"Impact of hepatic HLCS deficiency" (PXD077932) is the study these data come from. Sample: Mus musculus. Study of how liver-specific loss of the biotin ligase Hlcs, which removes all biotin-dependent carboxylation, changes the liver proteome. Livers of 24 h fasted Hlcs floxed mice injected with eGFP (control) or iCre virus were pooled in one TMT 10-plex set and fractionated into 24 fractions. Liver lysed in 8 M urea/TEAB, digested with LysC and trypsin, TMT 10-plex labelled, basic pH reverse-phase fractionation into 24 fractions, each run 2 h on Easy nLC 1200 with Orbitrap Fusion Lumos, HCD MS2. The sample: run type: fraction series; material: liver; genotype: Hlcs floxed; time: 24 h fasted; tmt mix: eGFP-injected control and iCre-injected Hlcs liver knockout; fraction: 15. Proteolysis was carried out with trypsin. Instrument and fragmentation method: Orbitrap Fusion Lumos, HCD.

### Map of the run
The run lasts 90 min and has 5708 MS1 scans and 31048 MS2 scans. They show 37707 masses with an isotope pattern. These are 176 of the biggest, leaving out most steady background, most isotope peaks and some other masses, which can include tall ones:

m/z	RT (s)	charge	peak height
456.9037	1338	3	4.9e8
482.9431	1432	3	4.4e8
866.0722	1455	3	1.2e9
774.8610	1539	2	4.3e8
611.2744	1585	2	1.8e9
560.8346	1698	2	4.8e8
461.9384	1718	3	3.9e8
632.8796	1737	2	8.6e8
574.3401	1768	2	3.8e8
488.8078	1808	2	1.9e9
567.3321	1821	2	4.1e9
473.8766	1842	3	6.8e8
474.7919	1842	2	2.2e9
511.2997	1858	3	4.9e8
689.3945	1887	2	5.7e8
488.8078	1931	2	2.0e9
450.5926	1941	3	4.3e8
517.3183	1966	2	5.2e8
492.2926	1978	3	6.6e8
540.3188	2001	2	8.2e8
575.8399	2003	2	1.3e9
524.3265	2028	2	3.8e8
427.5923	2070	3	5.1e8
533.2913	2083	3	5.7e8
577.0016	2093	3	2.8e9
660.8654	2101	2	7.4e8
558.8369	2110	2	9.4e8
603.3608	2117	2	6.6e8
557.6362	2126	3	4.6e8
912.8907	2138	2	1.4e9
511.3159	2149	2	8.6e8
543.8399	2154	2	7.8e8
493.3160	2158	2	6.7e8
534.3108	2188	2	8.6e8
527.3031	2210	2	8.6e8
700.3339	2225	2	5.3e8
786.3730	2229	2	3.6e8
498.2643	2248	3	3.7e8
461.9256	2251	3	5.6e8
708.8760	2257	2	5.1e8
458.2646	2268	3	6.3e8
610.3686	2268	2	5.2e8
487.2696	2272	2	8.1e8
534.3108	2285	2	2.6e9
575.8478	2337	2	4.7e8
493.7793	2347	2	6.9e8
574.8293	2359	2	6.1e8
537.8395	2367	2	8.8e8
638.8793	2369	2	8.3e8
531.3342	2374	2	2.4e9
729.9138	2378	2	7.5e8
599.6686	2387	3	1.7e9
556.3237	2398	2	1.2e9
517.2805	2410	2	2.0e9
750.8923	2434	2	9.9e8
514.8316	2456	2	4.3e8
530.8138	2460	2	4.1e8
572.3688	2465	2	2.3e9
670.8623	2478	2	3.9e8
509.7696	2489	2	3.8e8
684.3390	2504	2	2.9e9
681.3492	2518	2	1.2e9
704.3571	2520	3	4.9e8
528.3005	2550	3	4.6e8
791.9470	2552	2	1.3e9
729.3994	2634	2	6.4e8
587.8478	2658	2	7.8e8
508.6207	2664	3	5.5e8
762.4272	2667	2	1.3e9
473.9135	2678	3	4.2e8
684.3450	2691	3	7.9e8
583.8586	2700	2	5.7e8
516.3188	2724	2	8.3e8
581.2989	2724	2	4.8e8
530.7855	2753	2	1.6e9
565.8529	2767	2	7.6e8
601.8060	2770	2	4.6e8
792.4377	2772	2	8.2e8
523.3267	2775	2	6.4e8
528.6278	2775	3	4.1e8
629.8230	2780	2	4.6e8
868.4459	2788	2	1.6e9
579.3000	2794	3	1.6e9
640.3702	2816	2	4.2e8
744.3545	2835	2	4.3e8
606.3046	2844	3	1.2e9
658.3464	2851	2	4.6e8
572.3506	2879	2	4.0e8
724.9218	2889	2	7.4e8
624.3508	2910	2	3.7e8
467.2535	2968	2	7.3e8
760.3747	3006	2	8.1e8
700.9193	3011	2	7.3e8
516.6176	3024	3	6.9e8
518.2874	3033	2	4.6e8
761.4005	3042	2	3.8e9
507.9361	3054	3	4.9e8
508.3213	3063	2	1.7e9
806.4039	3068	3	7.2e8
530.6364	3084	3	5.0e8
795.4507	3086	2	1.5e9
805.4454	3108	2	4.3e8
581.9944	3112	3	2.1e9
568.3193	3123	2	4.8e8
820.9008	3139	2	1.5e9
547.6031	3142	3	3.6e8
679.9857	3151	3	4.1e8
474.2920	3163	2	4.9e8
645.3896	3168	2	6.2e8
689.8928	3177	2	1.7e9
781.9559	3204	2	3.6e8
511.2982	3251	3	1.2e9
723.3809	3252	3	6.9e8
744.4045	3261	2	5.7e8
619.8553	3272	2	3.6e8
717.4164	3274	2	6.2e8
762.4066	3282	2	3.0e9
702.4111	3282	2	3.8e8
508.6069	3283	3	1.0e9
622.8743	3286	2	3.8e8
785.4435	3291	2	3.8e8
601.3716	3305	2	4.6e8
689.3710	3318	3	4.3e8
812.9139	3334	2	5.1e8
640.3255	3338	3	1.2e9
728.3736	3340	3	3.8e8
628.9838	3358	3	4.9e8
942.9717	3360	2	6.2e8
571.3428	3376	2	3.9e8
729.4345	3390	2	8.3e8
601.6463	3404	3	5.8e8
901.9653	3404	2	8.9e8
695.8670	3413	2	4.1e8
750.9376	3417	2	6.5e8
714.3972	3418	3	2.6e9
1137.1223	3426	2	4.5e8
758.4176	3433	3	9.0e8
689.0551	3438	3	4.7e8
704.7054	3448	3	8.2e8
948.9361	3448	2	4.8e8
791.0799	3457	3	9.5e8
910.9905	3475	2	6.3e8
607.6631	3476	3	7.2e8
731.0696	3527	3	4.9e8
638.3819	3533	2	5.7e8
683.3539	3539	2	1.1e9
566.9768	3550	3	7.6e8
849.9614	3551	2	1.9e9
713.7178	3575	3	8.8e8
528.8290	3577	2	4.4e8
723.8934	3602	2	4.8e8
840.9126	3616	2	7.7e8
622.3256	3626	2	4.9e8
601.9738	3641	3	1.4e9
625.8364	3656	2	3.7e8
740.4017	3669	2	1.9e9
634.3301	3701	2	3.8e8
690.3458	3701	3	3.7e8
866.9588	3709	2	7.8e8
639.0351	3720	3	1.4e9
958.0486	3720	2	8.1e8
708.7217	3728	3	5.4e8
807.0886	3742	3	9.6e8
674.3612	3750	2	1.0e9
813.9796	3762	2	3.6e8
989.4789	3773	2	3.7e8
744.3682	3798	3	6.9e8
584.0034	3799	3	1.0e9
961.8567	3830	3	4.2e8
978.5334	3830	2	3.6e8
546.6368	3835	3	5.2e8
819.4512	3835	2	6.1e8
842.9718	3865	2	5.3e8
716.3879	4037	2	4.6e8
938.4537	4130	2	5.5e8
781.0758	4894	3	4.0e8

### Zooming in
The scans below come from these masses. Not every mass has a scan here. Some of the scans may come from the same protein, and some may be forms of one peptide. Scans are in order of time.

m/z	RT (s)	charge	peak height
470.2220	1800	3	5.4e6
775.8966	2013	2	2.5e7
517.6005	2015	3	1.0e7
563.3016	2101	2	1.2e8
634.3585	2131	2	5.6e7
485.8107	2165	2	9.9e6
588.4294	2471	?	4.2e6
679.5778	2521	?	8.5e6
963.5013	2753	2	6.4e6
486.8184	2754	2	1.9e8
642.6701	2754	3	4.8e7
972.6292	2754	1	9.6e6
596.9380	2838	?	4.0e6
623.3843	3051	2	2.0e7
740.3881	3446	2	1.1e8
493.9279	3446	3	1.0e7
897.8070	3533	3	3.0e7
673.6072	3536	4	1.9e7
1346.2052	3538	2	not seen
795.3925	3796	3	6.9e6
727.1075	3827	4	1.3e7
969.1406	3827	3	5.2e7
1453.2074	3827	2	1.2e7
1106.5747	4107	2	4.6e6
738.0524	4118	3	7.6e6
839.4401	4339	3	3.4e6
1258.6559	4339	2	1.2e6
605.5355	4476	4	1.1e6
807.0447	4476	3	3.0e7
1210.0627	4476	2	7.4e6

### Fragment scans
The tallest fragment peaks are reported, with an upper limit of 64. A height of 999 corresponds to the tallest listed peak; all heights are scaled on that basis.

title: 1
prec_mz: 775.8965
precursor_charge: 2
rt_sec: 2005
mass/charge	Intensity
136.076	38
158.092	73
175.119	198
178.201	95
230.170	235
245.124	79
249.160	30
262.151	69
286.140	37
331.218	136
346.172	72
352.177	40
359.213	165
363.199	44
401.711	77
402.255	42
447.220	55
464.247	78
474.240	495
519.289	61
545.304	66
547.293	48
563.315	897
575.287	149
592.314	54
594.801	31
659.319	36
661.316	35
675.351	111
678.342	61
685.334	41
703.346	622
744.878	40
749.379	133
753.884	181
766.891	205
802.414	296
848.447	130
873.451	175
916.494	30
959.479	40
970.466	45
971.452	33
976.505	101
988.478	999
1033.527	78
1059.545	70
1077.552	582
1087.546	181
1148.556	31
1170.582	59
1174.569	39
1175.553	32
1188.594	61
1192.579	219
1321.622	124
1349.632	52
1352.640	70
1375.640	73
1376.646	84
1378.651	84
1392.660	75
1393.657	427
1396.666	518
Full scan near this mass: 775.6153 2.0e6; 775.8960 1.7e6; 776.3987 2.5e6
Best match: [+229.1629]-EDTQVADVTTSR - near certain
Protein: Fatty acid synthase (Fasn, P19096)
Marked peaks:
| m/z | ion |
|---|---|
| 158.092 | y1-NH3 |
| 175.119 | y1 |
| 230.170 | intact tag |
| 245.124 | y2-NH3 |
| 262.151 | y2 |
| 286.140 | internal VAD |
| 331.218 | a1 |
| 346.172 | y3-NH3 |
| 359.213 | b1 |
| 363.199 | y3 |
| 447.220 | y4-NH3 |
| 464.247 | y4 |
| 474.240 | b2 |
| 545.304 | y5-H2O |
| 547.293 | a3 |
| 563.315 | y5 |
| 575.287 | b3 |
| 661.316 | y6-NH3 |
| 675.351 | a4 |
| 678.342 | y6 |
| 685.334 | b4-H2O |
| 703.346 | b4 |
| 749.379 | y7 |
| 766.891 | prec-H2O++ |
| 802.414 | b5 |
| 848.447 | y8 |
| 873.451 | b6 |
| 959.479 | y9-NH3 |
| 970.466 | b7-H2O |
| 971.452 | b7-NH3 |
| 976.505 | y9 |
| 988.478 | b7 |
| 1059.545 | y10-H2O |
| 1077.552 | y10 |
| 1087.546 | b8 |
| 1170.582 | b9-H2O |
| 1174.569 | y11-H2O |
| 1175.553 | y11-NH3 |
| 1188.594 | b9 |
| 1192.579 | y11 |

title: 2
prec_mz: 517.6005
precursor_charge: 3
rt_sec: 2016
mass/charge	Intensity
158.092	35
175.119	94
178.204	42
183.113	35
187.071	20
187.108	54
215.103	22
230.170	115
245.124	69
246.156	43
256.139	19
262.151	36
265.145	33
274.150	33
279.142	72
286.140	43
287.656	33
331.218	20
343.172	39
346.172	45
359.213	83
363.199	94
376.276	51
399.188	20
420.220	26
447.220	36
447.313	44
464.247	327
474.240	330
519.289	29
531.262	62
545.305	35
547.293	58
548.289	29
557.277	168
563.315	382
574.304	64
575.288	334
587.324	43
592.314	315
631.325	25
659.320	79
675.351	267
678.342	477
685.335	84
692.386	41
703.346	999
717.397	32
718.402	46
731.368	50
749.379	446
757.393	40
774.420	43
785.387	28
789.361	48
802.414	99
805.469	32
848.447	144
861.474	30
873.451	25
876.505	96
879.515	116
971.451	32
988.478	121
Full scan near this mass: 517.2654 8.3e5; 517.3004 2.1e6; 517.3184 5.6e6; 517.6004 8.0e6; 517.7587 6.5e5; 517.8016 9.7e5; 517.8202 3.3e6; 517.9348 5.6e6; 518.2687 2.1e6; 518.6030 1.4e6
The same neutral mass as scan 1, at another charge and at about the same time. The peaks in common include that scan's y1, y2, y3, y4, y5, y6, y7 and y8.
Best match: [+229.1629]-EDTQVADVTTSR - near certain
Protein: Fatty acid synthase (Fasn, P19096)
Marked peaks:
| m/z | ion |
|---|---|
| 158.092 | y1-NH3 |
| 175.119 | y1 |
| 187.071 | internal AD |
| 187.108 | internal DV-CO |
| 215.103 | internal DV |
| 230.170 | intact tag |
| 245.124 | y2-NH3 |
| 262.151 | y2 |
| 286.140 | internal VAD |
| 331.218 | a1 |
| 346.172 | y3-NH3 |
| 359.213 | b1 |
| 363.199 | y3 |
| 447.220 | y4-NH3 |
| 464.247 | y4 |
| 474.240 | b2 |
| 545.305 | y5-H2O |
| 547.293 | a3 |
| 557.277 | b3-H2O |
| 563.315 | y5 |
| 575.288 | b3 |
| 675.351 | a4 |
| 678.342 | y6 |
| 685.335 | b4-H2O |
| 703.346 | b4 |
| 731.368 | y7-H2O |
| 749.379 | y7 |
| 774.420 | a5 |
| 785.387 | b5-NH3 |
| 802.414 | b5 |
| 848.447 | y8 |
| 873.451 | b6 |
| 971.451 | b7-NH3 |
| 988.478 | b7 |

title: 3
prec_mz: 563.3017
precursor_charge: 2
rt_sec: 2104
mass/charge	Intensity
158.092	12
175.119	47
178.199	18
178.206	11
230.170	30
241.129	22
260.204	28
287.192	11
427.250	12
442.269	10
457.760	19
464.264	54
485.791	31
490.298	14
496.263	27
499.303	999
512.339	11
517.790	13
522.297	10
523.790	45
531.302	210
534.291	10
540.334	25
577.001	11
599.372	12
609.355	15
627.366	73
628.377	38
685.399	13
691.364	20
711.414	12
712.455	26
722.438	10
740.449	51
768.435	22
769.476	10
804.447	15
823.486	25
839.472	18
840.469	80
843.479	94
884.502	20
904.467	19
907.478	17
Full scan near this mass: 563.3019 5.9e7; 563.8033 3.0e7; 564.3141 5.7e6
Best match: [+229.1629]-GM[+15.9949]GLSLM[+15.9949]R - very likely
Protein: Fatty acid synthase (Fasn, P19096)
Marked peaks:
| m/z | ion |
|---|---|
| 158.092 | y1-NH3 |
| 175.119 | y1 |
| 230.170 | intact tag |
| 287.192 | b1 |
| 427.250 | b3-CH4SO |
| 531.302 | prec-CH4SO++ |
| 540.334 | b4-CH4SO |
| 627.366 | b5-CH4SO |
| 628.377 | y6-CH4SO |
| 691.364 | b5 |
| 740.449 | b6-CH4SO |
| 804.447 | b6 |

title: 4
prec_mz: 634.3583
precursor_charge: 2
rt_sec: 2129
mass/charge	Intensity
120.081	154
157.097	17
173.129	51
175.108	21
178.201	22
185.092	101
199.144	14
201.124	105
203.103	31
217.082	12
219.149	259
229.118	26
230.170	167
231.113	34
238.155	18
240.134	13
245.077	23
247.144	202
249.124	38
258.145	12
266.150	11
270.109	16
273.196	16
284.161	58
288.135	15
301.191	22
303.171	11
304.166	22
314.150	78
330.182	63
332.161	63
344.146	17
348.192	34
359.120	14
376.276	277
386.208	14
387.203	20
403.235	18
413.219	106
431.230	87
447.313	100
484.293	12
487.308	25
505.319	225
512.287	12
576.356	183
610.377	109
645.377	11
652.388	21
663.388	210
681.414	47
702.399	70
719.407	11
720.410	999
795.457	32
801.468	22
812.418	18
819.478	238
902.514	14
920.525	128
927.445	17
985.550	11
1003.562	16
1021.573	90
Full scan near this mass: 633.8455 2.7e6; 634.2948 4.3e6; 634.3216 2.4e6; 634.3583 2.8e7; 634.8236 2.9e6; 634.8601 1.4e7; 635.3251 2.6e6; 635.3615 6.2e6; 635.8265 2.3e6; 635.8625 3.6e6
Best match: VFTTVGSAEK[+229.1629] - near certain
Protein: Fatty acid synthase (Fasn, P19096)
Marked peaks:
| m/z | ion |
|---|---|
| 120.081 | imm F |
| 157.097 | internal VG |
| 173.129 | internal TV-CO |
| 175.108 | internal TT-CO |
| 185.092 | internal TT-H2O |
| 201.124 | internal TV |
| 203.103 | internal TT |
| 219.149 | a2 |
| 230.170 | intact tag |
| 231.113 | internal FT-H2O |
| 240.134 | internal TVG-H2O |
| 247.144 | b2 |
| 249.124 | internal FT |
| 258.145 | internal TVG |
| 330.182 | b3-H2O |
| 348.192 | b3 |
| 376.276 | y1 |
| 431.230 | b4-H2O |
| 487.308 | y2-H2O |
| 505.319 | y2 |
| 576.356 | y3 |
| 645.377 | y4-H2O |
| 663.388 | y4 |
| 702.399 | y5-H2O |
| 720.410 | y5 |
| 801.468 | y6-H2O |
| 819.478 | y6 |
| 902.514 | y7-H2O |
| 920.525 | y7 |
| 1003.562 | y8-H2O |
| 1021.573 | y8 |

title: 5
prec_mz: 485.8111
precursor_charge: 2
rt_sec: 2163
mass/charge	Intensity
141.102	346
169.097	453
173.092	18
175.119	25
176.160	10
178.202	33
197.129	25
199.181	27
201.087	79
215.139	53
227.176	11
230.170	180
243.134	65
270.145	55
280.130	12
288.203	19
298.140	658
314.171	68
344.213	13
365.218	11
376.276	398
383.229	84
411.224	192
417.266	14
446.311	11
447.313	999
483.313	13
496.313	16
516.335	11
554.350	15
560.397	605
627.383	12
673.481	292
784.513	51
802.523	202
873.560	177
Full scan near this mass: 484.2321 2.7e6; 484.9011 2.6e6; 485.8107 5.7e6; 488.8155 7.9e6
Best match: APELLAK[+229.1629] - near certain
Protein: Cullin-2 (Cul2, Q9D4H8)
Marked peaks:
| m/z | ion |
|---|---|
| 141.102 | a2 |
| 169.097 | b2 |
| 199.181 | internal LL-CO |
| 215.139 | internal EL-CO |
| 227.176 | internal LL |
| 230.170 | intact tag |
| 243.134 | internal EL |
| 270.145 | a3 |
| 280.130 | b3-H2O |
| 298.140 | b3 |
| 376.276 | y1 |
| 383.229 | a4 |
| 411.224 | b4 |
| 447.313 | y2 |
| 560.397 | y3 |
| 673.481 | y4 |
| 784.513 | y5-H2O |
| 802.523 | y5 |

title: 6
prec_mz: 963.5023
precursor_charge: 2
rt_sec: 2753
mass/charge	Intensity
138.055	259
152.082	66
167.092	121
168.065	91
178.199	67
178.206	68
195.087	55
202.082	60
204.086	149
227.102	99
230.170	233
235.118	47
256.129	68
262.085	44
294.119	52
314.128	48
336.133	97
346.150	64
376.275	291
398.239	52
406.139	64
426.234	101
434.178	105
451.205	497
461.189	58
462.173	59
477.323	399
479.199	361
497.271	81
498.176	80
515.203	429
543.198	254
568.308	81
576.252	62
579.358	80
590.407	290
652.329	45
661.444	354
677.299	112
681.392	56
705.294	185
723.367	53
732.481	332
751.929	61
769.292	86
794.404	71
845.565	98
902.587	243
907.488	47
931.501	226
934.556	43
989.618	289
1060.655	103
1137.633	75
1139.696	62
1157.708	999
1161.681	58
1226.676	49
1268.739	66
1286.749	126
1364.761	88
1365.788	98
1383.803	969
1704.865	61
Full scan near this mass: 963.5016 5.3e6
Best match: SNM[+15.9949]GHPEPASGLAALTK[+229.1629] - near certain
Protein: Fatty acid synthase (Fasn, P19096)
Marked peaks:
| m/z | ion |
|---|---|
| 167.092 | internal GH-CO |
| 195.087 | internal GH |
| 202.082 | b2 |
| 227.102 | internal PE |
| 230.170 | intact tag |
| 235.118 | internal HP |
| 256.129 | internal PAS |
| 262.085 | internal NM[+15.9949] |
| 376.275 | y1 |
| 406.139 | b4 |
| 426.234 | internal PASGL |
| 477.323 | y2 |
| 479.199 | b5-CH4SO |
| 497.271 | internal PASGLA |
| 515.203 | a5 |
| 543.198 | b5 |
| 576.252 | b6-CH4SO |
| 579.358 | y10++ |
| 590.407 | y3 |
| 661.444 | y4 |
| 705.294 | b7-CH4SO |
| 732.481 | y5 |
| 751.929 | y13-H2O++ |
| 769.292 | b7 |
| 845.565 | y6 |
| 902.587 | y7 |
| 931.501 | prec-CH4SO++ |
| 989.618 | y8 |
| 1060.655 | y9 |
| 1139.696 | y10-H2O |
| 1157.708 | y10 |
| 1268.739 | y11-H2O |
| 1286.749 | y11 |
| 1365.788 | y12-H2O |
| 1383.803 | y12 |

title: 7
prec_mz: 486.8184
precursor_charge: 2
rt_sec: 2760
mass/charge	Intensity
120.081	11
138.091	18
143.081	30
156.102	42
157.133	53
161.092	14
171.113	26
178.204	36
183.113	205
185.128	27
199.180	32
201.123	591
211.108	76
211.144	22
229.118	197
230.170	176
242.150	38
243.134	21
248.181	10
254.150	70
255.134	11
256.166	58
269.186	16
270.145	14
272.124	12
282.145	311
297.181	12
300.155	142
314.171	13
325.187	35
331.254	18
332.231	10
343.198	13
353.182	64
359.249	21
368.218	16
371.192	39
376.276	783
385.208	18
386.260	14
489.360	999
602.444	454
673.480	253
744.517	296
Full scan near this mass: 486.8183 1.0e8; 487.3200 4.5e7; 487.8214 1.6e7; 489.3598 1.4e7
Best match: EVAALLK[+229.1629] - near certain
Protein: Fatty acid synthase (Fasn, P19096) (or a close relative)
Marked peaks:
| m/z | ion |
|---|---|
| 143.081 | internal AA |
| 157.133 | internal AL-CO |
| 171.113 | internal VA |
| 185.128 | internal AL |
| 201.123 | a2 |
| 211.108 | b2-H2O |
| 229.118 | b2 |
| 230.170 | intact tag |
| 242.150 | internal VAA |
| 256.166 | internal AAL |
| 282.145 | b3-H2O |
| 300.155 | b3 |
| 343.198 | a4 |
| 353.182 | b4-H2O |
| 359.249 | y1-NH3 |
| 371.192 | b4 |
| 376.276 | y1 |
| 489.360 | y2 |
| 602.444 | y3 |
| 673.480 | y4 |
| 744.517 | y5 |

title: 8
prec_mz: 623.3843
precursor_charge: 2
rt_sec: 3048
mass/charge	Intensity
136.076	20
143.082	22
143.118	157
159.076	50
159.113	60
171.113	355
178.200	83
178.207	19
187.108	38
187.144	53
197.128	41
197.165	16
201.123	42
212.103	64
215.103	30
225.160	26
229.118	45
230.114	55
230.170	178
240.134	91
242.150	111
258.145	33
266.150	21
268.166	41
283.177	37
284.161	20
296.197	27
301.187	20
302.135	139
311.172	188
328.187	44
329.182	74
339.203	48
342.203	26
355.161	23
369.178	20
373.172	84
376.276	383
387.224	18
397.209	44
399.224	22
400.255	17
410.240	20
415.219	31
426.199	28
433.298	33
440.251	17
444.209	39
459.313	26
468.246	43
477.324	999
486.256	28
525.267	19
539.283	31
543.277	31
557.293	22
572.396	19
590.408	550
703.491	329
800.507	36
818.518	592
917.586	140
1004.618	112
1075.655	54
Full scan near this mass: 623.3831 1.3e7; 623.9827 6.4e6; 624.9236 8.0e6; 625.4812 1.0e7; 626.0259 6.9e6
Best match: VAASVDLITK[+229.1629] - near certain
Protein: Fatty acid synthase (Fasn, P19096)
Marked peaks:
| m/z | ion |
|---|---|
| 143.082 | internal AA |
| 143.118 | a2 |
| 159.076 | internal AS |
| 159.113 | internal SV-CO |
| 171.113 | b2 |
| 187.108 | internal SV |
| 201.123 | internal DL-CO |
| 212.103 | internal AAS-H2O |
| 215.103 | internal VD |
| 229.118 | internal DL |
| 230.114 | internal AAS |
| 230.170 | intact tag |
| 240.134 | internal ASV-H2O |
| 242.150 | b3 |
| 258.145 | internal ASV |
| 301.187 | a4 |
| 302.135 | internal SVD |
| 311.172 | b4-H2O |
| 328.187 | internal VDL |
| 329.182 | b4 |
| 342.203 | internal DLI |
| 373.172 | internal ASVD |
| 376.276 | y1 |
| 410.240 | b5-H2O |
| 415.219 | internal SVDL |
| 459.313 | y2-H2O |
| 477.324 | y2 |
| 525.267 | b6-H2O |
| 543.277 | b6 |
| 572.396 | y3-H2O |
| 590.408 | y3 |
| 703.491 | y4 |
| 800.507 | y5-H2O |
| 818.518 | y5 |
| 917.586 | y6 |
| 1004.618 | y7 |
| 1075.655 | y8 |

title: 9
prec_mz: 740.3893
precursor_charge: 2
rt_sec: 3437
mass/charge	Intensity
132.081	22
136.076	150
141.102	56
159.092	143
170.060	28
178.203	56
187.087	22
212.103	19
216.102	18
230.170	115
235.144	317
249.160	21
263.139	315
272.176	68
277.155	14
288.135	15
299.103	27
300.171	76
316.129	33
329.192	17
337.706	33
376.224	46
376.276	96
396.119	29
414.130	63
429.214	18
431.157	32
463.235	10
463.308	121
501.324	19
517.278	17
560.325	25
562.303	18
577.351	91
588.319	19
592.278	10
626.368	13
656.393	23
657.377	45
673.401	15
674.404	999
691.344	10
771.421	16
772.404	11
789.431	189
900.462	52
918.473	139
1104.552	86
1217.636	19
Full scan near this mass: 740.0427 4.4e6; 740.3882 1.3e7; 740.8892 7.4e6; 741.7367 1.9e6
Best match: VYLWEDPNSK[+229.1629] - near certain
Protein: Fatty acid synthase (Fasn, P19096)
Marked peaks:
| m/z | ion |
|---|---|
| 136.076 | imm Y |
| 159.092 | imm W |
| 212.103 | internal PN |
| 230.170 | intact tag |
| 235.144 | a2 |
| 249.160 | internal YL-CO |
| 263.139 | b2 |
| 272.176 | internal LW-CO |
| 277.155 | internal YL |
| 288.135 | internal WE-CO |
| 300.171 | internal LW |
| 316.129 | internal WE |
| 376.224 | b3 |
| 376.276 | y1 |
| 429.214 | internal LWE |
| 431.157 | internal WED |
| 463.235 | internal YLW |
| 463.308 | y2 |
| 560.325 | y3-NH3 |
| 562.303 | b4 |
| 577.351 | y3 |
| 592.278 | internal YLWE |
| 656.393 | y4-H2O |
| 657.377 | y4-NH3 |
| 674.404 | y4 |
| 691.344 | b5 |
| 771.421 | y5-H2O |
| 772.404 | y5-NH3 |
| 789.431 | y5 |
| 900.462 | y6-H2O |
| 918.473 | y6 |
| 1104.552 | y7 |
| 1217.636 | y8 |

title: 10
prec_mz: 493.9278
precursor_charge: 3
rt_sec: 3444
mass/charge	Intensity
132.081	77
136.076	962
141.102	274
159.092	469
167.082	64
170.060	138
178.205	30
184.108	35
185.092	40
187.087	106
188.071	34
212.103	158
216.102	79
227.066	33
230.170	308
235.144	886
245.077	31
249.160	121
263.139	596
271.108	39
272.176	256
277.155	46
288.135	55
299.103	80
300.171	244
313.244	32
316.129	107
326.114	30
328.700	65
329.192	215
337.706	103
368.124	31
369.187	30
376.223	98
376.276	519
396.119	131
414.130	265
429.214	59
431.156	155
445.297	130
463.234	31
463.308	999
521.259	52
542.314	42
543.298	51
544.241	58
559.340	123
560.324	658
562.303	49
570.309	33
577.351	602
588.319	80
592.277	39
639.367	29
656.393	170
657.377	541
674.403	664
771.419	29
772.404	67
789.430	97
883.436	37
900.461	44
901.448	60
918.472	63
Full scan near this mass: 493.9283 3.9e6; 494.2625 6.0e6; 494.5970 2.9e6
The same neutral mass as scan 9, at another charge and at about the same time. The peaks in common include scan 9's b3, b4, y1, y2, y3, y4, y5 and y6.
Best match: VYLWEDPNSK[+229.1629] - near certain
Protein: Fatty acid synthase (Fasn, P19096)
Marked peaks:
| m/z | ion |
|---|---|
| 136.076 | imm Y |
| 159.092 | imm W |
| 184.108 | internal PN-CO |
| 212.103 | internal PN |
| 227.066 | internal ED-H2O |
| 230.170 | intact tag |
| 235.144 | a2 |
| 245.077 | internal ED |
| 249.160 | internal YL-CO |
| 263.139 | b2 |
| 272.176 | internal LW-CO |
| 277.155 | internal YL |
| 288.135 | internal WE-CO |
| 300.171 | internal LW |
| 316.129 | internal WE |
| 328.700 | y4-H2O++ |
| 329.192 | y4-NH3++ |
| 337.706 | y4++ |
| 376.223 | b3 |
| 376.276 | y1 |
| 429.214 | internal LWE |
| 431.156 | internal WED |
| 445.297 | y2-H2O |
| 463.234 | internal YLW |
| 463.308 | y2 |
| 544.241 | internal LWED |
| 559.340 | y3-H2O |
| 560.324 | y3-NH3 |
| 562.303 | b4 |
| 577.351 | y3 |
| 592.277 | internal YLWE |
| 656.393 | y4-H2O |
| 657.377 | y4-NH3 |
| 674.403 | y4 |
| 771.419 | y5-H2O |
| 772.404 | y5-NH3 |
| 789.430 | y5 |
| 900.461 | y6-H2O |
| 901.448 | y6-NH3 |
| 918.472 | y6 |

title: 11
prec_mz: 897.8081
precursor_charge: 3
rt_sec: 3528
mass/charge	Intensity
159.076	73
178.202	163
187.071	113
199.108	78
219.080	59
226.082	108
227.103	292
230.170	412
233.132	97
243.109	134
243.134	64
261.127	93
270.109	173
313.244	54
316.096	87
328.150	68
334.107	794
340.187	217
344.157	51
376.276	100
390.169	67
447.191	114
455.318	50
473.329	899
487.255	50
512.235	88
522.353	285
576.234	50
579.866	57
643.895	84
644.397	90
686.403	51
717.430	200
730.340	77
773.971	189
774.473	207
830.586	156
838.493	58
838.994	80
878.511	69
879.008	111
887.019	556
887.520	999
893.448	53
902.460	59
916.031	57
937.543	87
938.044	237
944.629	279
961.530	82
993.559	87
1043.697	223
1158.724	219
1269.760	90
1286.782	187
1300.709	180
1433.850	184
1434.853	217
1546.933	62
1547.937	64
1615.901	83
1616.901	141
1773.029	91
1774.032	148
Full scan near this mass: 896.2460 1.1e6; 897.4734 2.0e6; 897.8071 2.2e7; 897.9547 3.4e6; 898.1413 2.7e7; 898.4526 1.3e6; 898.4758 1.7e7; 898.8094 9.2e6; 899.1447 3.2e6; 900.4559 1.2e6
Best match: DAM[+15.9949]LENQTPELFQDVNK[+229.1629]PK[+229.1629] - near certain
Protein: Fatty acid synthase (Fasn, P19096)
Marked peaks:
| m/z | ion |
|---|---|
| 159.076 | a2 |
| 187.071 | b2 |
| 199.108 | internal TP |
| 219.080 | internal AM[+15.9949] |
| 227.103 | internal PE |
| 230.170 | intact tag |
| 233.132 | internal M[+15.9949]L-CO |
| 243.109 | internal NQ |
| 243.134 | internal LE |
| 261.127 | internal M[+15.9949]L |
| 270.109 | b3-CH4SO |
| 316.096 | b3-H2O |
| 328.150 | internal TPE |
| 334.107 | b3 |
| 340.187 | internal PEL |
| 344.157 | internal NQT |
| 376.276 | y1 |
| 390.169 | internal M[+15.9949]LE |
| 447.191 | b4 |
| 455.318 | y2-H2O |
| 473.329 | y2 |
| 487.255 | internal PELF |
| 512.235 | b5-CH4SO |
| 522.353 | y5++ |
| 576.234 | b5 |
| 579.866 | y6++ |
| 643.895 | y7++ |
| 644.397 | y7++ 13C |
| 686.403 | internal DVNK[+229.1629] |
| 717.430 | y8++ |
| 730.340 | internal PELFQD |
| 773.971 | y9++ |
| 774.473 | y9++ 13C |
| 830.586 | y3 |
| 838.493 | y10++ |
| 838.994 | y10++ 13C |
| 878.511 | y11-NH3++ |
| 879.008 | y11-NH3++ 13C |
| 887.019 | y11++ |
| 887.520 | y11++ 13C |
| 937.543 | y12++ |
| 944.629 | y4 |
| 1043.697 | y5 |
| 1158.724 | y6 |
| 1269.760 | y7-NH3 |
| 1286.782 | y7 |
| 1433.850 | y8 |
| 1434.853 | y8 13C |
| 1546.933 | y9 |
| 1547.937 | y9 13C |
| 1773.029 | y11 |
| 1774.032 | y11 13C |

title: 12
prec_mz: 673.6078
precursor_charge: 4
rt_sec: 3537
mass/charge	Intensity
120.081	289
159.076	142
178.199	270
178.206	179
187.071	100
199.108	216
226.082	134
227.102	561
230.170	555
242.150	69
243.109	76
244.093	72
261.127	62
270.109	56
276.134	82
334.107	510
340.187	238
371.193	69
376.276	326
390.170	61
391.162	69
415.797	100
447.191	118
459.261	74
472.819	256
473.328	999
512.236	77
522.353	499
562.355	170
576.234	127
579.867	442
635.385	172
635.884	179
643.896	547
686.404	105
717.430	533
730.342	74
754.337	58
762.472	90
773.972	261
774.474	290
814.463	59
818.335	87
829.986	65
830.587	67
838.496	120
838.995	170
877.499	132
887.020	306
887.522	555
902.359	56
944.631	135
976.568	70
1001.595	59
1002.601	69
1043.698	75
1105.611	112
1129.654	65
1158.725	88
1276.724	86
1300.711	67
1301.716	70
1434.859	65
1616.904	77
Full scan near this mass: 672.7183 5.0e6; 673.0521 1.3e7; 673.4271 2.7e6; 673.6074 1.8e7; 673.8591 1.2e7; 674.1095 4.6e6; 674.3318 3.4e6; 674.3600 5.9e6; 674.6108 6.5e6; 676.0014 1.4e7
Same neutral mass as scan 11, in a different charge state and at about the same time. Recurring here: that scan's y5++, y6, y6++, y7++, y8++, y9++, y10++ and y11++.
Best match: DAM[+15.9949]LENQTPELFQDVNK[+229.1629]PK[+229.1629] - near certain
Protein: Fatty acid synthase (Fasn, P19096)
Marked peaks:
| m/z | ion |
|---|---|
| 120.081 | imm F |
| 159.076 | a2 |
| 187.071 | b2 |
| 199.108 | internal TP |
| 226.082 | internal EN-H2O |
| 227.102 | internal PE |
| 230.170 | intact tag |
| 243.109 | internal NQ |
| 244.093 | internal EN |
| 261.127 | internal M[+15.9949]L |
| 270.109 | b3-CH4SO |
| 276.134 | internal FQ |
| 334.107 | b3 |
| 340.187 | internal PEL |
| 376.276 | y1 |
| 390.170 | internal M[+15.9949]LE |
| 391.162 | internal FQD |
| 415.797 | y3++ |
| 447.191 | b4 |
| 472.819 | y4++ |
| 473.328 | y2 |
| 512.236 | b5-CH4SO |
| 522.353 | y5++ |
| 576.234 | b5 |
| 579.867 | y6++ |
| 635.385 | y7-NH3++ |
| 635.884 | y7-NH3++ 13C |
| 643.896 | y7++ |
| 686.404 | internal DVNK[+229.1629] |
| 717.430 | y8++ |
| 730.342 | internal PELFQD |
| 754.337 | b7-CH4SO |
| 773.972 | y9++ |
| 774.474 | y9++ 13C |
| 818.335 | b7 |
| 829.986 | y10-NH3++ |
| 830.587 | y3 |
| 838.496 | y10++ |
| 838.995 | y10++ 13C |
| 887.020 | y11++ |
| 887.522 | y11++ 13C |
| 902.359 | b8-NH3 |
| 944.631 | y4 |
| 1043.698 | y5 |
| 1158.725 | y6 |

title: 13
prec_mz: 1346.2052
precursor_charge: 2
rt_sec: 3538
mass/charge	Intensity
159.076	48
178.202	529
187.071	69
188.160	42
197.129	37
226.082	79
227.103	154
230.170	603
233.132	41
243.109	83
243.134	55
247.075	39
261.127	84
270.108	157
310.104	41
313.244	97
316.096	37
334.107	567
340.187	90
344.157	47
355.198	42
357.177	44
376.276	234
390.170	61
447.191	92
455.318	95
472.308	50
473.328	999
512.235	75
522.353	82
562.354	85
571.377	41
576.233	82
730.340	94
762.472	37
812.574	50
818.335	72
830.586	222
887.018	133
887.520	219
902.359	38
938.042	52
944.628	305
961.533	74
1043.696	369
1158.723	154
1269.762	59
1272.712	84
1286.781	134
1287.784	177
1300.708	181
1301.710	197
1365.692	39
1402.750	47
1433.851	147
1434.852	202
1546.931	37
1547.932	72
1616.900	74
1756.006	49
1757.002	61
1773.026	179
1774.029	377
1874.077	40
The same neutral mass as scan 12, in a different charge state and at about the same time. Shared peaks include scan 12's b7, y1, y2, y3, y4, y5, y6 and y11++.
Best match: DAM[+15.9949]LENQTPELFQDVNK[+229.1629]PK[+229.1629] - near certain
Protein: Fatty acid synthase (Fasn, P19096)
Marked peaks:
| m/z | ion |
|---|---|
| 159.076 | a2 |
| 187.071 | b2 |
| 227.103 | internal PE |
| 230.170 | intact tag |
| 233.132 | internal M[+15.9949]L-CO |
| 243.109 | internal NQ |
| 243.134 | internal LE |
| 261.127 | internal M[+15.9949]L |
| 270.108 | b3-CH4SO |
| 316.096 | b3-H2O |
| 334.107 | b3 |
| 340.187 | internal PEL |
| 344.157 | internal NQT |
| 357.177 | internal LEN |
| 376.276 | y1 |
| 390.170 | internal M[+15.9949]LE |
| 447.191 | b4 |
| 455.318 | y2-H2O |
| 472.308 | internal NK[+229.1629] |
| 473.328 | y2 |
| 512.235 | b5-CH4SO |
| 571.377 | internal VNK[+229.1629] |
| 576.233 | b5 |
| 730.340 | internal PELFQD |
| 812.574 | y3-H2O |
| 818.335 | b7 |
| 830.586 | y3 |
| 887.018 | y11++ |
| 887.520 | y11++ 13C |
| 902.359 | b8-NH3 |
| 944.628 | y4 |
| 1043.696 | y5 |
| 1158.723 | y6 |
| 1269.762 | y7-NH3 |
| 1286.781 | y7 |
| 1287.784 | y7 13C |
| 1433.851 | y8 |
| 1434.852 | y8 13C |
| 1546.931 | y9 |
| 1756.006 | y11-NH3 |
| 1757.002 | y11-NH3 13C |
| 1773.026 | y11 |
| 1774.029 | y11 13C |
| 1874.077 | y12 |

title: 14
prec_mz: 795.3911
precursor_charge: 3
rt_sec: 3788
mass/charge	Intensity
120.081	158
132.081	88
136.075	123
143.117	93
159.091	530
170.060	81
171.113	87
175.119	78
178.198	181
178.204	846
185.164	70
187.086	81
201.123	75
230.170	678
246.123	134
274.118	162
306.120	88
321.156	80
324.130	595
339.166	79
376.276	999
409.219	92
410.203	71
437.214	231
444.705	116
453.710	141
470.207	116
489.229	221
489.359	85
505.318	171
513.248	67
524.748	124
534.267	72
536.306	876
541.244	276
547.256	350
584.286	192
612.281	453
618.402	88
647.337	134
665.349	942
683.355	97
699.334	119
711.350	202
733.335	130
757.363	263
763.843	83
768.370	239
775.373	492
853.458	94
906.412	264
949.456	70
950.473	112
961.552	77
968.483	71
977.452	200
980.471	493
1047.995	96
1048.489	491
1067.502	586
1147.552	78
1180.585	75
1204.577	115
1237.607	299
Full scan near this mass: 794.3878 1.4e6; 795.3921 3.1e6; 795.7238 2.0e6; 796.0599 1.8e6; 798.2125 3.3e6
Best match: DAHLPPGSMAAVGLSWEEC[+57.0215]K[+229.1629] - near certain
Protein: Fatty acid synthase (Fasn, P19096)
Marked peaks:
| m/z | ion |
|---|---|
| 143.117 | internal AV-CO |
| 159.091 | imm W |
| 171.113 | internal AV |
| 201.123 | internal LS |
| 230.170 | intact tag |
| 246.123 | internal SW-CO |
| 274.118 | internal SW |
| 306.120 | b3-H2O |
| 324.130 | b3 |
| 339.166 | internal PPGS |
| 376.276 | y1 |
| 409.219 | a4 |
| 437.214 | b4 |
| 444.705 | b9-H2O++ |
| 453.710 | b9++ |
| 470.207 | internal PPGSM |
| 489.229 | b10++ |
| 524.748 | b11++ |
| 534.267 | b5 |
| 536.306 | y2 |
| 541.244 | internal PPGSMA |
| 647.337 | y3-H2O |
| 665.349 | y3 |
| 757.363 | b8-H2O |
| 775.373 | b8 |
| 906.412 | b9 |
| 949.456 | a10 |
| 977.452 | b10 |
| 980.471 | y5 |
| 1048.489 | b11 |
| 1067.502 | y6 |
| 1147.552 | b12 |
| 1180.585 | y7 |
| 1204.577 | b13 |
| 1237.607 | y8 |

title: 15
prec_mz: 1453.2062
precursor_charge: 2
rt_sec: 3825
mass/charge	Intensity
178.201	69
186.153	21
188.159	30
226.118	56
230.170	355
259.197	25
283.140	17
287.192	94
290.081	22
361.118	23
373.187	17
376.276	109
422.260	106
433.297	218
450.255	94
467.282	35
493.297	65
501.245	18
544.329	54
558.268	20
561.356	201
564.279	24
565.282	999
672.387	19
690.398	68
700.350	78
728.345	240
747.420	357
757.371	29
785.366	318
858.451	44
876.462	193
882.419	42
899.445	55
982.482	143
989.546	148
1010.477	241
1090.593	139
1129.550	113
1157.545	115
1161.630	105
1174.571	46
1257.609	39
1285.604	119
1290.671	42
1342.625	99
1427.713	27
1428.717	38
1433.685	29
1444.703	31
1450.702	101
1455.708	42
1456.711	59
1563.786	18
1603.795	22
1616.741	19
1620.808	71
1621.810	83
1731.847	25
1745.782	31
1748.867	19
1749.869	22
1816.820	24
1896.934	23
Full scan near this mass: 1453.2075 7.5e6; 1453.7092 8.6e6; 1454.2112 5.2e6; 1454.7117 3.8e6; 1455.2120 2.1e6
Best match: [+229.1629]-GYDYGPQFQGIC[+57.0215]EATLEGEQGK[+229.1629] - near certain
Protein: Fatty acid synthase (Fasn, P19096)
Marked peaks:
| m/z | ion |
|---|---|
| 226.118 | internal PQ |
| 230.170 | intact tag |
| 259.197 | a1 |
| 283.140 | internal GPQ |
| 287.192 | b1 |
| 290.081 | internal C[+57.0215]E |
| 361.118 | internal C[+57.0215]EA |
| 373.187 | internal PQF |
| 376.276 | y1 |
| 422.260 | a2 |
| 433.297 | y2 |
| 450.255 | b2 |
| 501.245 | internal PQFQ |
| 544.329 | y3-NH3 |
| 558.268 | internal PQFQG |
| 561.356 | y3 |
| 565.282 | b3 |
| 672.387 | y4-H2O |
| 690.398 | y4 |
| 700.350 | a4 |
| 728.345 | b4 |
| 747.420 | y5 |
| 757.371 | a5 |
| 785.366 | b5 |
| 858.451 | y6-H2O |
| 876.462 | y6 |
| 882.419 | b6 |
| 982.482 | a7 |
| 989.546 | y7 |
| 1010.477 | b7 |
| 1090.593 | y8 |
| 1129.550 | a8 |
| 1157.545 | b8 |
| 1161.630 | y9 |
| 1257.609 | a9 |
| 1285.604 | b9 |
| 1290.671 | y10 |
| 1342.625 | b10 |
| 1427.713 | a11 |
| 1428.717 | a11 13C |
| 1433.685 | y11-NH3 |
| 1444.703 | prec-NH3++ |
| 1450.702 | y11 |
| 1455.708 | b11 |
| 1456.711 | b11 13C |
| 1563.786 | y12 |
| 1603.795 | y13-NH3 |
| 1620.808 | y13 |
| 1621.810 | y13 13C |
| 1731.847 | y14-NH3 |
| 1748.867 | y14 |
| 1749.869 | y14 13C |

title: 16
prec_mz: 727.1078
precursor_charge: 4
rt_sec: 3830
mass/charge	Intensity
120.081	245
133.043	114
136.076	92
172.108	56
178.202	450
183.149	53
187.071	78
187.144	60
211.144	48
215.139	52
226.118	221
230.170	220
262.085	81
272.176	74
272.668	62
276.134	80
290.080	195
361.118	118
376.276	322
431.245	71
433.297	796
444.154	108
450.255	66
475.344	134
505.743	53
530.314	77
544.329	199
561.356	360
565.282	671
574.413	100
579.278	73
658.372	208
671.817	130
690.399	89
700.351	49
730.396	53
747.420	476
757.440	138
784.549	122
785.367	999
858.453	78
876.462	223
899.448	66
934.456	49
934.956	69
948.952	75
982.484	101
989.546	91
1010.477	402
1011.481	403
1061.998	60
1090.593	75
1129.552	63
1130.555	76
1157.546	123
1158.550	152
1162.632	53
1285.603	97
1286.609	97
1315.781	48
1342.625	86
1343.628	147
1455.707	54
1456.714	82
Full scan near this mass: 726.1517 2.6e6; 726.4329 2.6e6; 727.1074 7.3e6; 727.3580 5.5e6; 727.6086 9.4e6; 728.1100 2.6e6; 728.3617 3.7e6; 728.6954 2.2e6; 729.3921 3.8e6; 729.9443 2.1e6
The same neutral mass as scan 15, at another charge and at about the same time. Shared peaks include that scan's y1, y2, y3, y4, y5, y6, y7 and y8.
Best match: [+229.1629]-GYDYGPQFQGIC[+57.0215]EATLEGEQGK[+229.1629] - near certain
Protein: Fatty acid synthase (Fasn, P19096)
Marked peaks:
| m/z | ion |
|---|---|
| 120.081 | imm F |
| 133.043 | imm C(cam) |
| 136.076 | imm Y |
| 187.071 | internal EG |
| 187.144 | internal TL-CO |
| 215.139 | internal TL |
| 226.118 | internal PQ |
| 230.170 | intact tag |
| 262.085 | internal C[+57.0215]E-CO |
| 272.668 | y3-NH3++ |
| 276.134 | internal QF |
| 290.080 | internal C[+57.0215]E |
| 361.118 | internal C[+57.0215]EA |
| 376.276 | y1 |
| 433.297 | y2 |
| 450.255 | b2 |
| 544.329 | y3-NH3 |
| 561.356 | y3 |
| 565.282 | b3 |
| 690.399 | y4 |
| 730.396 | y5-NH3 |
| 747.420 | y5 |
| 785.367 | b5 |
| 858.453 | y6-H2O |
| 876.462 | y6 |
| 982.484 | a7 |
| 989.546 | y7 |
| 1010.477 | b7 |
| 1011.481 | b7 13C |
| 1090.593 | y8 |
| 1129.552 | a8 |
| 1130.555 | a8 13C |
| 1157.546 | b8 |
| 1158.550 | b8 13C |
| 1285.603 | b9 |
| 1286.609 | b9 13C |
| 1342.625 | b10 |
| 1455.707 | b11 |
| 1456.714 | b11 13C |

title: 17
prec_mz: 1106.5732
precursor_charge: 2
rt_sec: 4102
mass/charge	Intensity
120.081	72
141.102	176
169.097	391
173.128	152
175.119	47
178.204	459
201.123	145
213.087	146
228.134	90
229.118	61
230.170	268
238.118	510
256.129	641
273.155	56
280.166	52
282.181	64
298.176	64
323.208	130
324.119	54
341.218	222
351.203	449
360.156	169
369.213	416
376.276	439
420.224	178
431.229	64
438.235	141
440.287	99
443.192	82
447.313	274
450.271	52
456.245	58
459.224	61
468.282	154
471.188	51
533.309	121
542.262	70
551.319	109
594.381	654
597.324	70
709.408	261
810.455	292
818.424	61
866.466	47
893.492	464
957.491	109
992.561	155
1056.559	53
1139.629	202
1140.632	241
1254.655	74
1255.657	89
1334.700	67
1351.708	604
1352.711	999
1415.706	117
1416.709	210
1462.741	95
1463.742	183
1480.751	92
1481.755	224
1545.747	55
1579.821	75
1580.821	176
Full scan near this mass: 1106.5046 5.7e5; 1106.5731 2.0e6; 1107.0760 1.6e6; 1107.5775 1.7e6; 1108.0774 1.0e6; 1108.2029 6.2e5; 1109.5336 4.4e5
Best match: SLPASLVEPDFVM[+15.9949]TDFAK[+229.1629] - near certain
Protein: Ubiquitin-like modifier-activating enzyme 1 (Uba1, Q02053)
Marked peaks:
| m/z | ion |
|---|---|
| 120.081 | imm F |
| 173.128 | a2 |
| 201.123 | b2 |
| 230.170 | intact tag |
| 238.118 | internal PAS-H2O |
| 256.129 | internal PAS |
| 280.166 | b3-H2O |
| 282.181 | internal LPA |
| 298.176 | b3 |
| 341.218 | a4 |
| 351.203 | b4-H2O |
| 360.156 | internal PDF |
| 369.213 | b4 |
| 376.276 | y1 |
| 438.235 | b5-H2O |
| 447.313 | y2 |
| 456.245 | b5 |
| 459.224 | internal PDFV |
| 468.282 | internal PASLV |
| 551.319 | b6-H2O |
| 594.381 | y3 |
| 597.324 | internal PASLVE |
| 709.408 | y4 |
| 810.455 | y5 |
| 893.492 | y6-CH4SO |
| 957.491 | y6 |
| 992.561 | y7-CH4SO |
| 1056.559 | y7 |
| 1139.629 | y8-CH4SO |
| 1140.632 | y8-CH4SO 13C |
| 1254.655 | y9-CH4SO |
| 1255.657 | b12 |
| 1351.708 | y10-CH4SO |
| 1352.711 | y10-CH4SO 13C |
| 1415.706 | y10 |
| 1480.751 | y11-CH4SO |
| 1579.821 | y12-CH4SO |

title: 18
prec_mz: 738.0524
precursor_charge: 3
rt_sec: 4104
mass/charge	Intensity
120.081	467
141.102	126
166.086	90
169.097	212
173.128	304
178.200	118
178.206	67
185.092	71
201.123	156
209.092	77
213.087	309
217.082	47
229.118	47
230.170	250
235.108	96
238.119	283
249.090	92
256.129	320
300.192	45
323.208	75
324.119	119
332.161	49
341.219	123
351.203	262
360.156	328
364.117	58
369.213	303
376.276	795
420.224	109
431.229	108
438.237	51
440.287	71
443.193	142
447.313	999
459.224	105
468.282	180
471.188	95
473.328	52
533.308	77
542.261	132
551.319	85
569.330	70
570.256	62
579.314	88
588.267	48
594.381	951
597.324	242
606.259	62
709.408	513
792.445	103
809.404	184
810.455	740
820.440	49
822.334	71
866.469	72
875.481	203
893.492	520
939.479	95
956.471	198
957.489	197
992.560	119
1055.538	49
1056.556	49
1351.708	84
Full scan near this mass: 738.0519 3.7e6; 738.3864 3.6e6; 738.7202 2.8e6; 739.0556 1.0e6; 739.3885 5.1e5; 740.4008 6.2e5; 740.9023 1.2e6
Same neutral mass as scan 17, at another charge and at about the same time. Shared peaks include scan 17's b4, y1, y2, y3, y4, y5, y6 and y7.
Best match: SLPASLVEPDFVM[+15.9949]TDFAK[+229.1629] - near certain
Protein: Ubiquitin-like modifier-activating enzyme 1 (Uba1, Q02053)
Marked peaks:
| m/z | ion |
|---|---|
| 120.081 | imm F |
| 141.102 | internal PA-CO |
| 169.097 | internal PA |
| 173.128 | a2 |
| 185.092 | internal PD-CO |
| 201.123 | b2 |
| 213.087 | internal PD |
| 217.082 | internal TD |
| 229.118 | internal VE |
| 230.170 | intact tag |
| 238.119 | internal PAS-H2O |
| 249.090 | internal M[+15.9949]T |
| 256.129 | internal PAS |
| 300.192 | internal SLV |
| 341.219 | a4 |
| 351.203 | b4-H2O |
| 360.156 | internal PDF |
| 364.117 | internal M[+15.9949]TD |
| 369.213 | b4 |
| 376.276 | y1 |
| 438.237 | b5-H2O |
| 447.313 | y2 |
| 459.224 | internal PDFV |
| 468.282 | internal PASLV |
| 551.319 | b6-H2O |
| 569.330 | b6 |
| 594.381 | y3 |
| 597.324 | internal PASLVE |
| 606.259 | internal PDFVM[+15.9949] |
| 709.408 | y4 |
| 792.445 | y5-H2O |
| 810.455 | y5 |
| 893.492 | y6-CH4SO |
| 939.479 | y6-H2O |
| 957.489 | y6 |
| 992.560 | y7-CH4SO |
| 1056.556 | y7 |
| 1351.708 | y10-CH4SO |

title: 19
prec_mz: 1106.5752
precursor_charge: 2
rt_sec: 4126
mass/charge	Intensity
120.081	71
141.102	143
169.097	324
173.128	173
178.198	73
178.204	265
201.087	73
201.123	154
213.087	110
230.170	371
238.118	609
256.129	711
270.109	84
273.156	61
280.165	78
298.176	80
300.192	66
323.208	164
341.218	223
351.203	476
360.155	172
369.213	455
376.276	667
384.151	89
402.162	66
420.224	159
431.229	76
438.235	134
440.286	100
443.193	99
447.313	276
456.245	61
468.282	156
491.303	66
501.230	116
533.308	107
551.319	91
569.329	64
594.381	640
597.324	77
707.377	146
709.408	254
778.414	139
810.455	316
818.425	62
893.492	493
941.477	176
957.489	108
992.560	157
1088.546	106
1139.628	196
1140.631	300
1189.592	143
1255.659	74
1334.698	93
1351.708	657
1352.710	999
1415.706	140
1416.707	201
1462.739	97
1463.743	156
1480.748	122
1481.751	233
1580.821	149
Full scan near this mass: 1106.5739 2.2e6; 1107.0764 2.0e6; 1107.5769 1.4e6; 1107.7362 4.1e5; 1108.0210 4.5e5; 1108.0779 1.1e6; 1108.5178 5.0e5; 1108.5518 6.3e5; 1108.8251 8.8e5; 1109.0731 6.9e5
The same neutral mass as scan 18, at another charge and at about the same time. Recurring here: scan 18's b4, b6, y1, y2, y3, y4, y5 and y6.
Best match: SLPASLVEPDFVM[+15.9949]TDFAK[+229.1629] - near certain
Protein: Ubiquitin-like modifier-activating enzyme 1 (Uba1, Q02053)
Marked peaks:
| m/z | ion |
|---|---|
| 120.081 | imm F |
| 173.128 | a2 |
| 201.123 | b2 |
| 230.170 | intact tag |
| 238.118 | internal PAS-H2O |
| 256.129 | internal PAS |
| 280.165 | b3-H2O |
| 298.176 | b3 |
| 300.192 | internal SLV |
| 341.218 | a4 |
| 351.203 | b4-H2O |
| 360.155 | internal PDF |
| 369.213 | b4 |
| 376.276 | y1 |
| 438.235 | b5-H2O |
| 447.313 | y2 |
| 456.245 | b5 |
| 468.282 | internal PASLV |
| 551.319 | b6-H2O |
| 569.329 | b6 |
| 594.381 | y3 |
| 597.324 | internal PASLVE |
| 709.408 | y4 |
| 810.455 | y5 |
| 893.492 | y6-CH4SO |
| 957.489 | y6 |
| 992.560 | y7-CH4SO |
| 1139.628 | y8-CH4SO |
| 1255.659 | b12 |
| 1351.708 | y10-CH4SO |
| 1352.710 | y10-CH4SO 13C |
| 1415.706 | y10 |
| 1416.707 | y10 13C |
| 1480.748 | y11-CH4SO |

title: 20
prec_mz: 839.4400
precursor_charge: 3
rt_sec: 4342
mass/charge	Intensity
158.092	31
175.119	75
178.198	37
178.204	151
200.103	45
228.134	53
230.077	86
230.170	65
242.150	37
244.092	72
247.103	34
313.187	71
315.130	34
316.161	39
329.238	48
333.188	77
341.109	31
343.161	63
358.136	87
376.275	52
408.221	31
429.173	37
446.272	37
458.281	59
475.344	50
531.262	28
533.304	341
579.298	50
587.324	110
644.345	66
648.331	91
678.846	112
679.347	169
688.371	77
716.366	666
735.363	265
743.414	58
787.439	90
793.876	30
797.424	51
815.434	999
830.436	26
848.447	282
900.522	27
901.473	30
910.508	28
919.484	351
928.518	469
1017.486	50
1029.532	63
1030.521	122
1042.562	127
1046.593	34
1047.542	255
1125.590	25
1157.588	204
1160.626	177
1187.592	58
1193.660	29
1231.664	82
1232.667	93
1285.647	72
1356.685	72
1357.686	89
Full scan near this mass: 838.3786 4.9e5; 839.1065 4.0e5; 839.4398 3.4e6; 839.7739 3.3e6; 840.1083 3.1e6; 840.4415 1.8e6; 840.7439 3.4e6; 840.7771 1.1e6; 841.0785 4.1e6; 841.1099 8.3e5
Best match: [+229.1629]-VEEEVINDQALQALSDSLGTR - near certain
Protein: Calpastatin (Cast, P51125)
Marked peaks:
| m/z | ion |
|---|---|
| 158.092 | y1-NH3 |
| 175.119 | y1 |
| 200.103 | internal QA |
| 228.134 | internal IN |
| 230.077 | internal ND |
| 230.170 | intact tag |
| 242.150 | internal LQ |
| 244.092 | internal DQ |
| 313.187 | internal QAL |
| 315.130 | internal DQA |
| 316.161 | y3-NH3 |
| 329.238 | b1 |
| 333.188 | y3 |
| 343.161 | internal IND |
| 358.136 | internal NDQ |
| 429.173 | internal NDQA |
| 446.272 | y4 |
| 458.281 | b2 |
| 533.304 | y5 |
| 587.324 | b3 |
| 648.331 | y6 |
| 688.371 | a4 |
| 716.366 | b4 |
| 735.363 | y7 |
| 787.439 | a5 |
| 797.424 | b5-H2O |
| 815.434 | b5 |
| 830.436 | y8-H2O |
| 848.447 | y8 |
| 900.522 | a6 |
| 901.473 | y9-H2O |
| 910.508 | b6-H2O |
| 919.484 | y9 |
| 928.518 | b6 |
| 1029.532 | y10-H2O |
| 1030.521 | y10-NH3 |
| 1042.562 | b7 |
| 1047.542 | y10 |
| 1157.588 | b8 |
| 1160.626 | y11 |
| 1231.664 | y12 |
| 1232.667 | y12 13C |
| 1285.647 | b9 |
| 1356.685 | b10 |
| 1357.686 | b10 13C |

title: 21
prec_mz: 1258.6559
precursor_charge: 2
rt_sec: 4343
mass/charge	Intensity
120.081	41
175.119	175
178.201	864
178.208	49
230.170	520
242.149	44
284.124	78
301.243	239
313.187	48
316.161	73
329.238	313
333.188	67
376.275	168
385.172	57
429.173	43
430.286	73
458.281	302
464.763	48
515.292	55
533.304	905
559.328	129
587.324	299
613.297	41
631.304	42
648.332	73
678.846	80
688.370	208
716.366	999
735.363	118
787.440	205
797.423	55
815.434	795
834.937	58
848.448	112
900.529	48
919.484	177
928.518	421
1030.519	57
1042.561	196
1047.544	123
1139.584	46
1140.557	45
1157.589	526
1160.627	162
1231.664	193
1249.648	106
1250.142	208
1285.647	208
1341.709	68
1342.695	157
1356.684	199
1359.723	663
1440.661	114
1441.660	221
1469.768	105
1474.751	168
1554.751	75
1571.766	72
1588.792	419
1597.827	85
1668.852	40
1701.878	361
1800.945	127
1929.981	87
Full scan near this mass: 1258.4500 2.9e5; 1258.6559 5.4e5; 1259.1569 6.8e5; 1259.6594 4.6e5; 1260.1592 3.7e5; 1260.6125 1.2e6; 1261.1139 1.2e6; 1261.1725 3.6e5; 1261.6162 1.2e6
Same neutral mass as scan 20, at another charge and at about the same time. The peaks in common include that scan's y5, y6, y7, y8, y9, y10, y11 and y12.
Best match: [+229.1629]-VEEEVINDQALQALSDSLGTR - near certain
Protein: Calpastatin (Cast, P51125)
Marked peaks:
| m/z | ion |
|---|---|
| 175.119 | y1 |
| 230.170 | intact tag |
| 242.149 | internal LQ |
| 301.243 | a1 |
| 313.187 | internal QAL |
| 316.161 | y3-NH3 |
| 329.238 | b1 |
| 333.188 | y3 |
| 429.173 | internal NDQA |
| 430.286 | a2 |
| 458.281 | b2 |
| 515.292 | y5-H2O |
| 533.304 | y5 |
| 559.328 | a3 |
| 587.324 | b3 |
| 631.304 | y6-NH3 |
| 648.332 | y6 |
| 688.370 | a4 |
| 716.366 | b4 |
| 735.363 | y7 |
| 787.440 | a5 |
| 797.423 | b5-H2O |
| 815.434 | b5 |
| 848.448 | y8 |
| 900.529 | a6 |
| 919.484 | y9 |
| 928.518 | b6 |
| 1030.519 | y10-NH3 |
| 1042.561 | b7 |
| 1047.544 | y10 |
| 1139.584 | b8-H2O |
| 1140.557 | b8-NH3 |
| 1157.589 | b8 |
| 1160.627 | y11 |
| 1231.664 | y12 |
| 1249.648 | prec-H2O++ |
| 1250.142 | prec-NH3++ |
| 1285.647 | b9 |
| 1341.709 | y13-H2O |
| 1342.695 | y13-NH3 |
| 1356.684 | b10 |
| 1359.723 | y13 |
| 1469.768 | b11 |
| 1474.751 | y14 |
| 1571.766 | y15-NH3 |
| 1588.792 | y15 |
| 1597.827 | b12 |
| 1668.852 | b13 |
| 1701.878 | y16 |
| 1800.945 | y17 |
| 1929.981 | y18 |

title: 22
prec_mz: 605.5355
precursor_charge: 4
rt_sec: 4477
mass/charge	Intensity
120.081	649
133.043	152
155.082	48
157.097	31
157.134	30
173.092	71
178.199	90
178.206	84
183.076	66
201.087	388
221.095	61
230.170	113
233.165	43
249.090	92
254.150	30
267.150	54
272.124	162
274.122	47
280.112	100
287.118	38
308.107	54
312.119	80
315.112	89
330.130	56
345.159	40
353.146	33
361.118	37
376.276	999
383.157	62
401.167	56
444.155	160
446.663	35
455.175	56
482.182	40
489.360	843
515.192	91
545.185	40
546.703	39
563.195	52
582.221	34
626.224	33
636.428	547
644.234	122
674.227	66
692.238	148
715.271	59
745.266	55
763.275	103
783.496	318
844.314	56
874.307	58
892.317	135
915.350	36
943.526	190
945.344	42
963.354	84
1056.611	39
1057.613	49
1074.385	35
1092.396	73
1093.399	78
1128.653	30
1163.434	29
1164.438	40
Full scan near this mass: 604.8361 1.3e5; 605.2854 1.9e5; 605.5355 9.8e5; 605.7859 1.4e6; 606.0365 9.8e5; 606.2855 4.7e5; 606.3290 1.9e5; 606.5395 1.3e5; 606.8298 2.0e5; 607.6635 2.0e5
Best match: M[+15.9949]TPGC[+57.0215]EAEAEAEALC[+57.0215]FFIK[+229.1629] - near certain
Protein: Fatty acid synthase (Fasn, P19096)
Marked peaks:
| m/z | ion |
|---|---|
| 120.081 | imm F |
| 133.043 | imm C(cam) |
| 155.082 | internal PG |
| 173.092 | internal EA-CO |
| 183.076 | internal EA-H2O |
| 201.087 | internal EA |
| 221.095 | a2 |
| 230.170 | intact tag |
| 249.090 | b2 |
| 272.124 | internal AEA |
| 274.122 | internal LC[+57.0215] |
| 280.112 | internal C[+57.0215]F-CO |
| 308.107 | internal C[+57.0215]F |
| 312.119 | internal EAE-H2O |
| 315.112 | internal PGC[+57.0215] |
| 330.130 | internal EAE |
| 345.159 | internal ALC[+57.0215] |
| 361.118 | internal C[+57.0215]EA |
| 376.276 | y1 |
| 401.167 | internal EAEA |
| 444.155 | internal PGC[+57.0215]E |
| 455.175 | internal C[+57.0215]FF |
| 489.360 | y2 |
| 515.192 | internal PGC[+57.0215]EA |
| 545.185 | b5-H2O |
| 563.195 | b5 |
| 636.428 | y3 |
| 644.234 | internal PGC[+57.0215]EAE |
| 674.227 | b6-H2O |
| 692.238 | b6 |
| 745.266 | b7-H2O |
| 763.275 | b7 |
| 783.496 | y4 |
| 874.307 | b8-H2O |
| 892.317 | b8 |
| 943.526 | y5 |
| 945.344 | b9-H2O |
| 963.354 | b9 |
| 1056.611 | y6 |
| 1057.613 | y6 13C |
| 1074.385 | b10-H2O |
| 1092.396 | b10 |
| 1093.399 | b10 13C |
| 1163.434 | b11 |
| 1164.438 | b11 13C |

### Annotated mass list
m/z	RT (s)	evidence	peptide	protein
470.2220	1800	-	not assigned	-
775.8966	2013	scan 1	[+229.1629]-EDTQVADVTTSR	Fasn
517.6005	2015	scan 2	[+229.1629]-EDTQVADVTTSR	Fasn
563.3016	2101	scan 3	[+229.1629]-GM[+15.9949]GLSLM[+15.9949]R	Fasn
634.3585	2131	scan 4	VFTTVGSAEK[+229.1629]	Fasn
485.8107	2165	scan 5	APELLAK[+229.1629]	Cul2
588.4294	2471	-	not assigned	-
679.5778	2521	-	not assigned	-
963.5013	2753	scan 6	SNM[+15.9949]GHPEPASGLAALTK[+229.1629]	Fasn
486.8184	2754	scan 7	EVAALLK[+229.1629]	Fasn (or a close relative)
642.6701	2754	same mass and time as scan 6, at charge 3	SNM[+15.9949]GHPEPASGLAALTK[+229.1629]	Fasn
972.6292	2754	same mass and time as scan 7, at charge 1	EVAALLK[+229.1629]	Fasn (or a close relative)
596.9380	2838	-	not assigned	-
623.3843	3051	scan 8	VAASVDLITK[+229.1629]	Fasn
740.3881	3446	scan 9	VYLWEDPNSK[+229.1629]	Fasn
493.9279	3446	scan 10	VYLWEDPNSK[+229.1629]	Fasn
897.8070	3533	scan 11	DAM[+15.9949]LENQTPELFQDVNK[+229.1629]PK[+229.1629]	Fasn
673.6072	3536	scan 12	DAM[+15.9949]LENQTPELFQDVNK[+229.1629]PK[+229.1629]	Fasn
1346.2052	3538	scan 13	DAM[+15.9949]LENQTPELFQDVNK[+229.1629]PK[+229.1629]	Fasn
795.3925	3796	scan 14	DAHLPPGSMAAVGLSWEEC[+57.0215]K[+229.1629]	Fasn
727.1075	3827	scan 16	[+229.1629]-GYDYGPQFQGIC[+57.0215]EATLEGEQGK[+229.1629]	Fasn
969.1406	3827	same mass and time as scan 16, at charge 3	[+229.1629]-GYDYGPQFQGIC[+57.0215]EATLEGEQGK[+229.1629]	Fasn
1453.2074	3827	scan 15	[+229.1629]-GYDYGPQFQGIC[+57.0215]EATLEGEQGK[+229.1629]	Fasn
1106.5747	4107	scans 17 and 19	SLPASLVEPDFVM[+15.9949]TDFAK[+229.1629]	Uba1
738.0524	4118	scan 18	SLPASLVEPDFVM[+15.9949]TDFAK[+229.1629]	Uba1
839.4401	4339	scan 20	[+229.1629]-VEEEVINDQALQALSDSLGTR	Cast
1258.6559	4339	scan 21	[+229.1629]-VEEEVINDQALQALSDSLGTR	Cast
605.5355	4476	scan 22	M[+15.9949]TPGC[+57.0215]EAEAEAEALC[+57.0215]FFIK[+229.1629]	Fasn
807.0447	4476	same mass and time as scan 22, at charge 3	M[+15.9949]TPGC[+57.0215]EAEAEAEALC[+57.0215]FFIK[+229.1629]	Fasn
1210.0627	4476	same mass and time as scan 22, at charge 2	M[+15.9949]TPGC[+57.0215]EAEAEAEALC[+57.0215]FFIK[+229.1629]	Fasn

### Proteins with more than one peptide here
- Scans 1, 2, 3, 4, 6, 7, 8, 9, 10, 11, 12, 13, 14, 15, 16 and 22: 11 peptides of Fatty acid synthase (Fasn, P19096). These scans cover residues 327-343, 505-512, 612-631, 958-967, 999-1020, 1072-1083, 1688-1697, 1802-1808, 1970-1988, 2348-2366 and 2390-2399 of its 2504 residues. 1 of the peptides could also come from a close relative.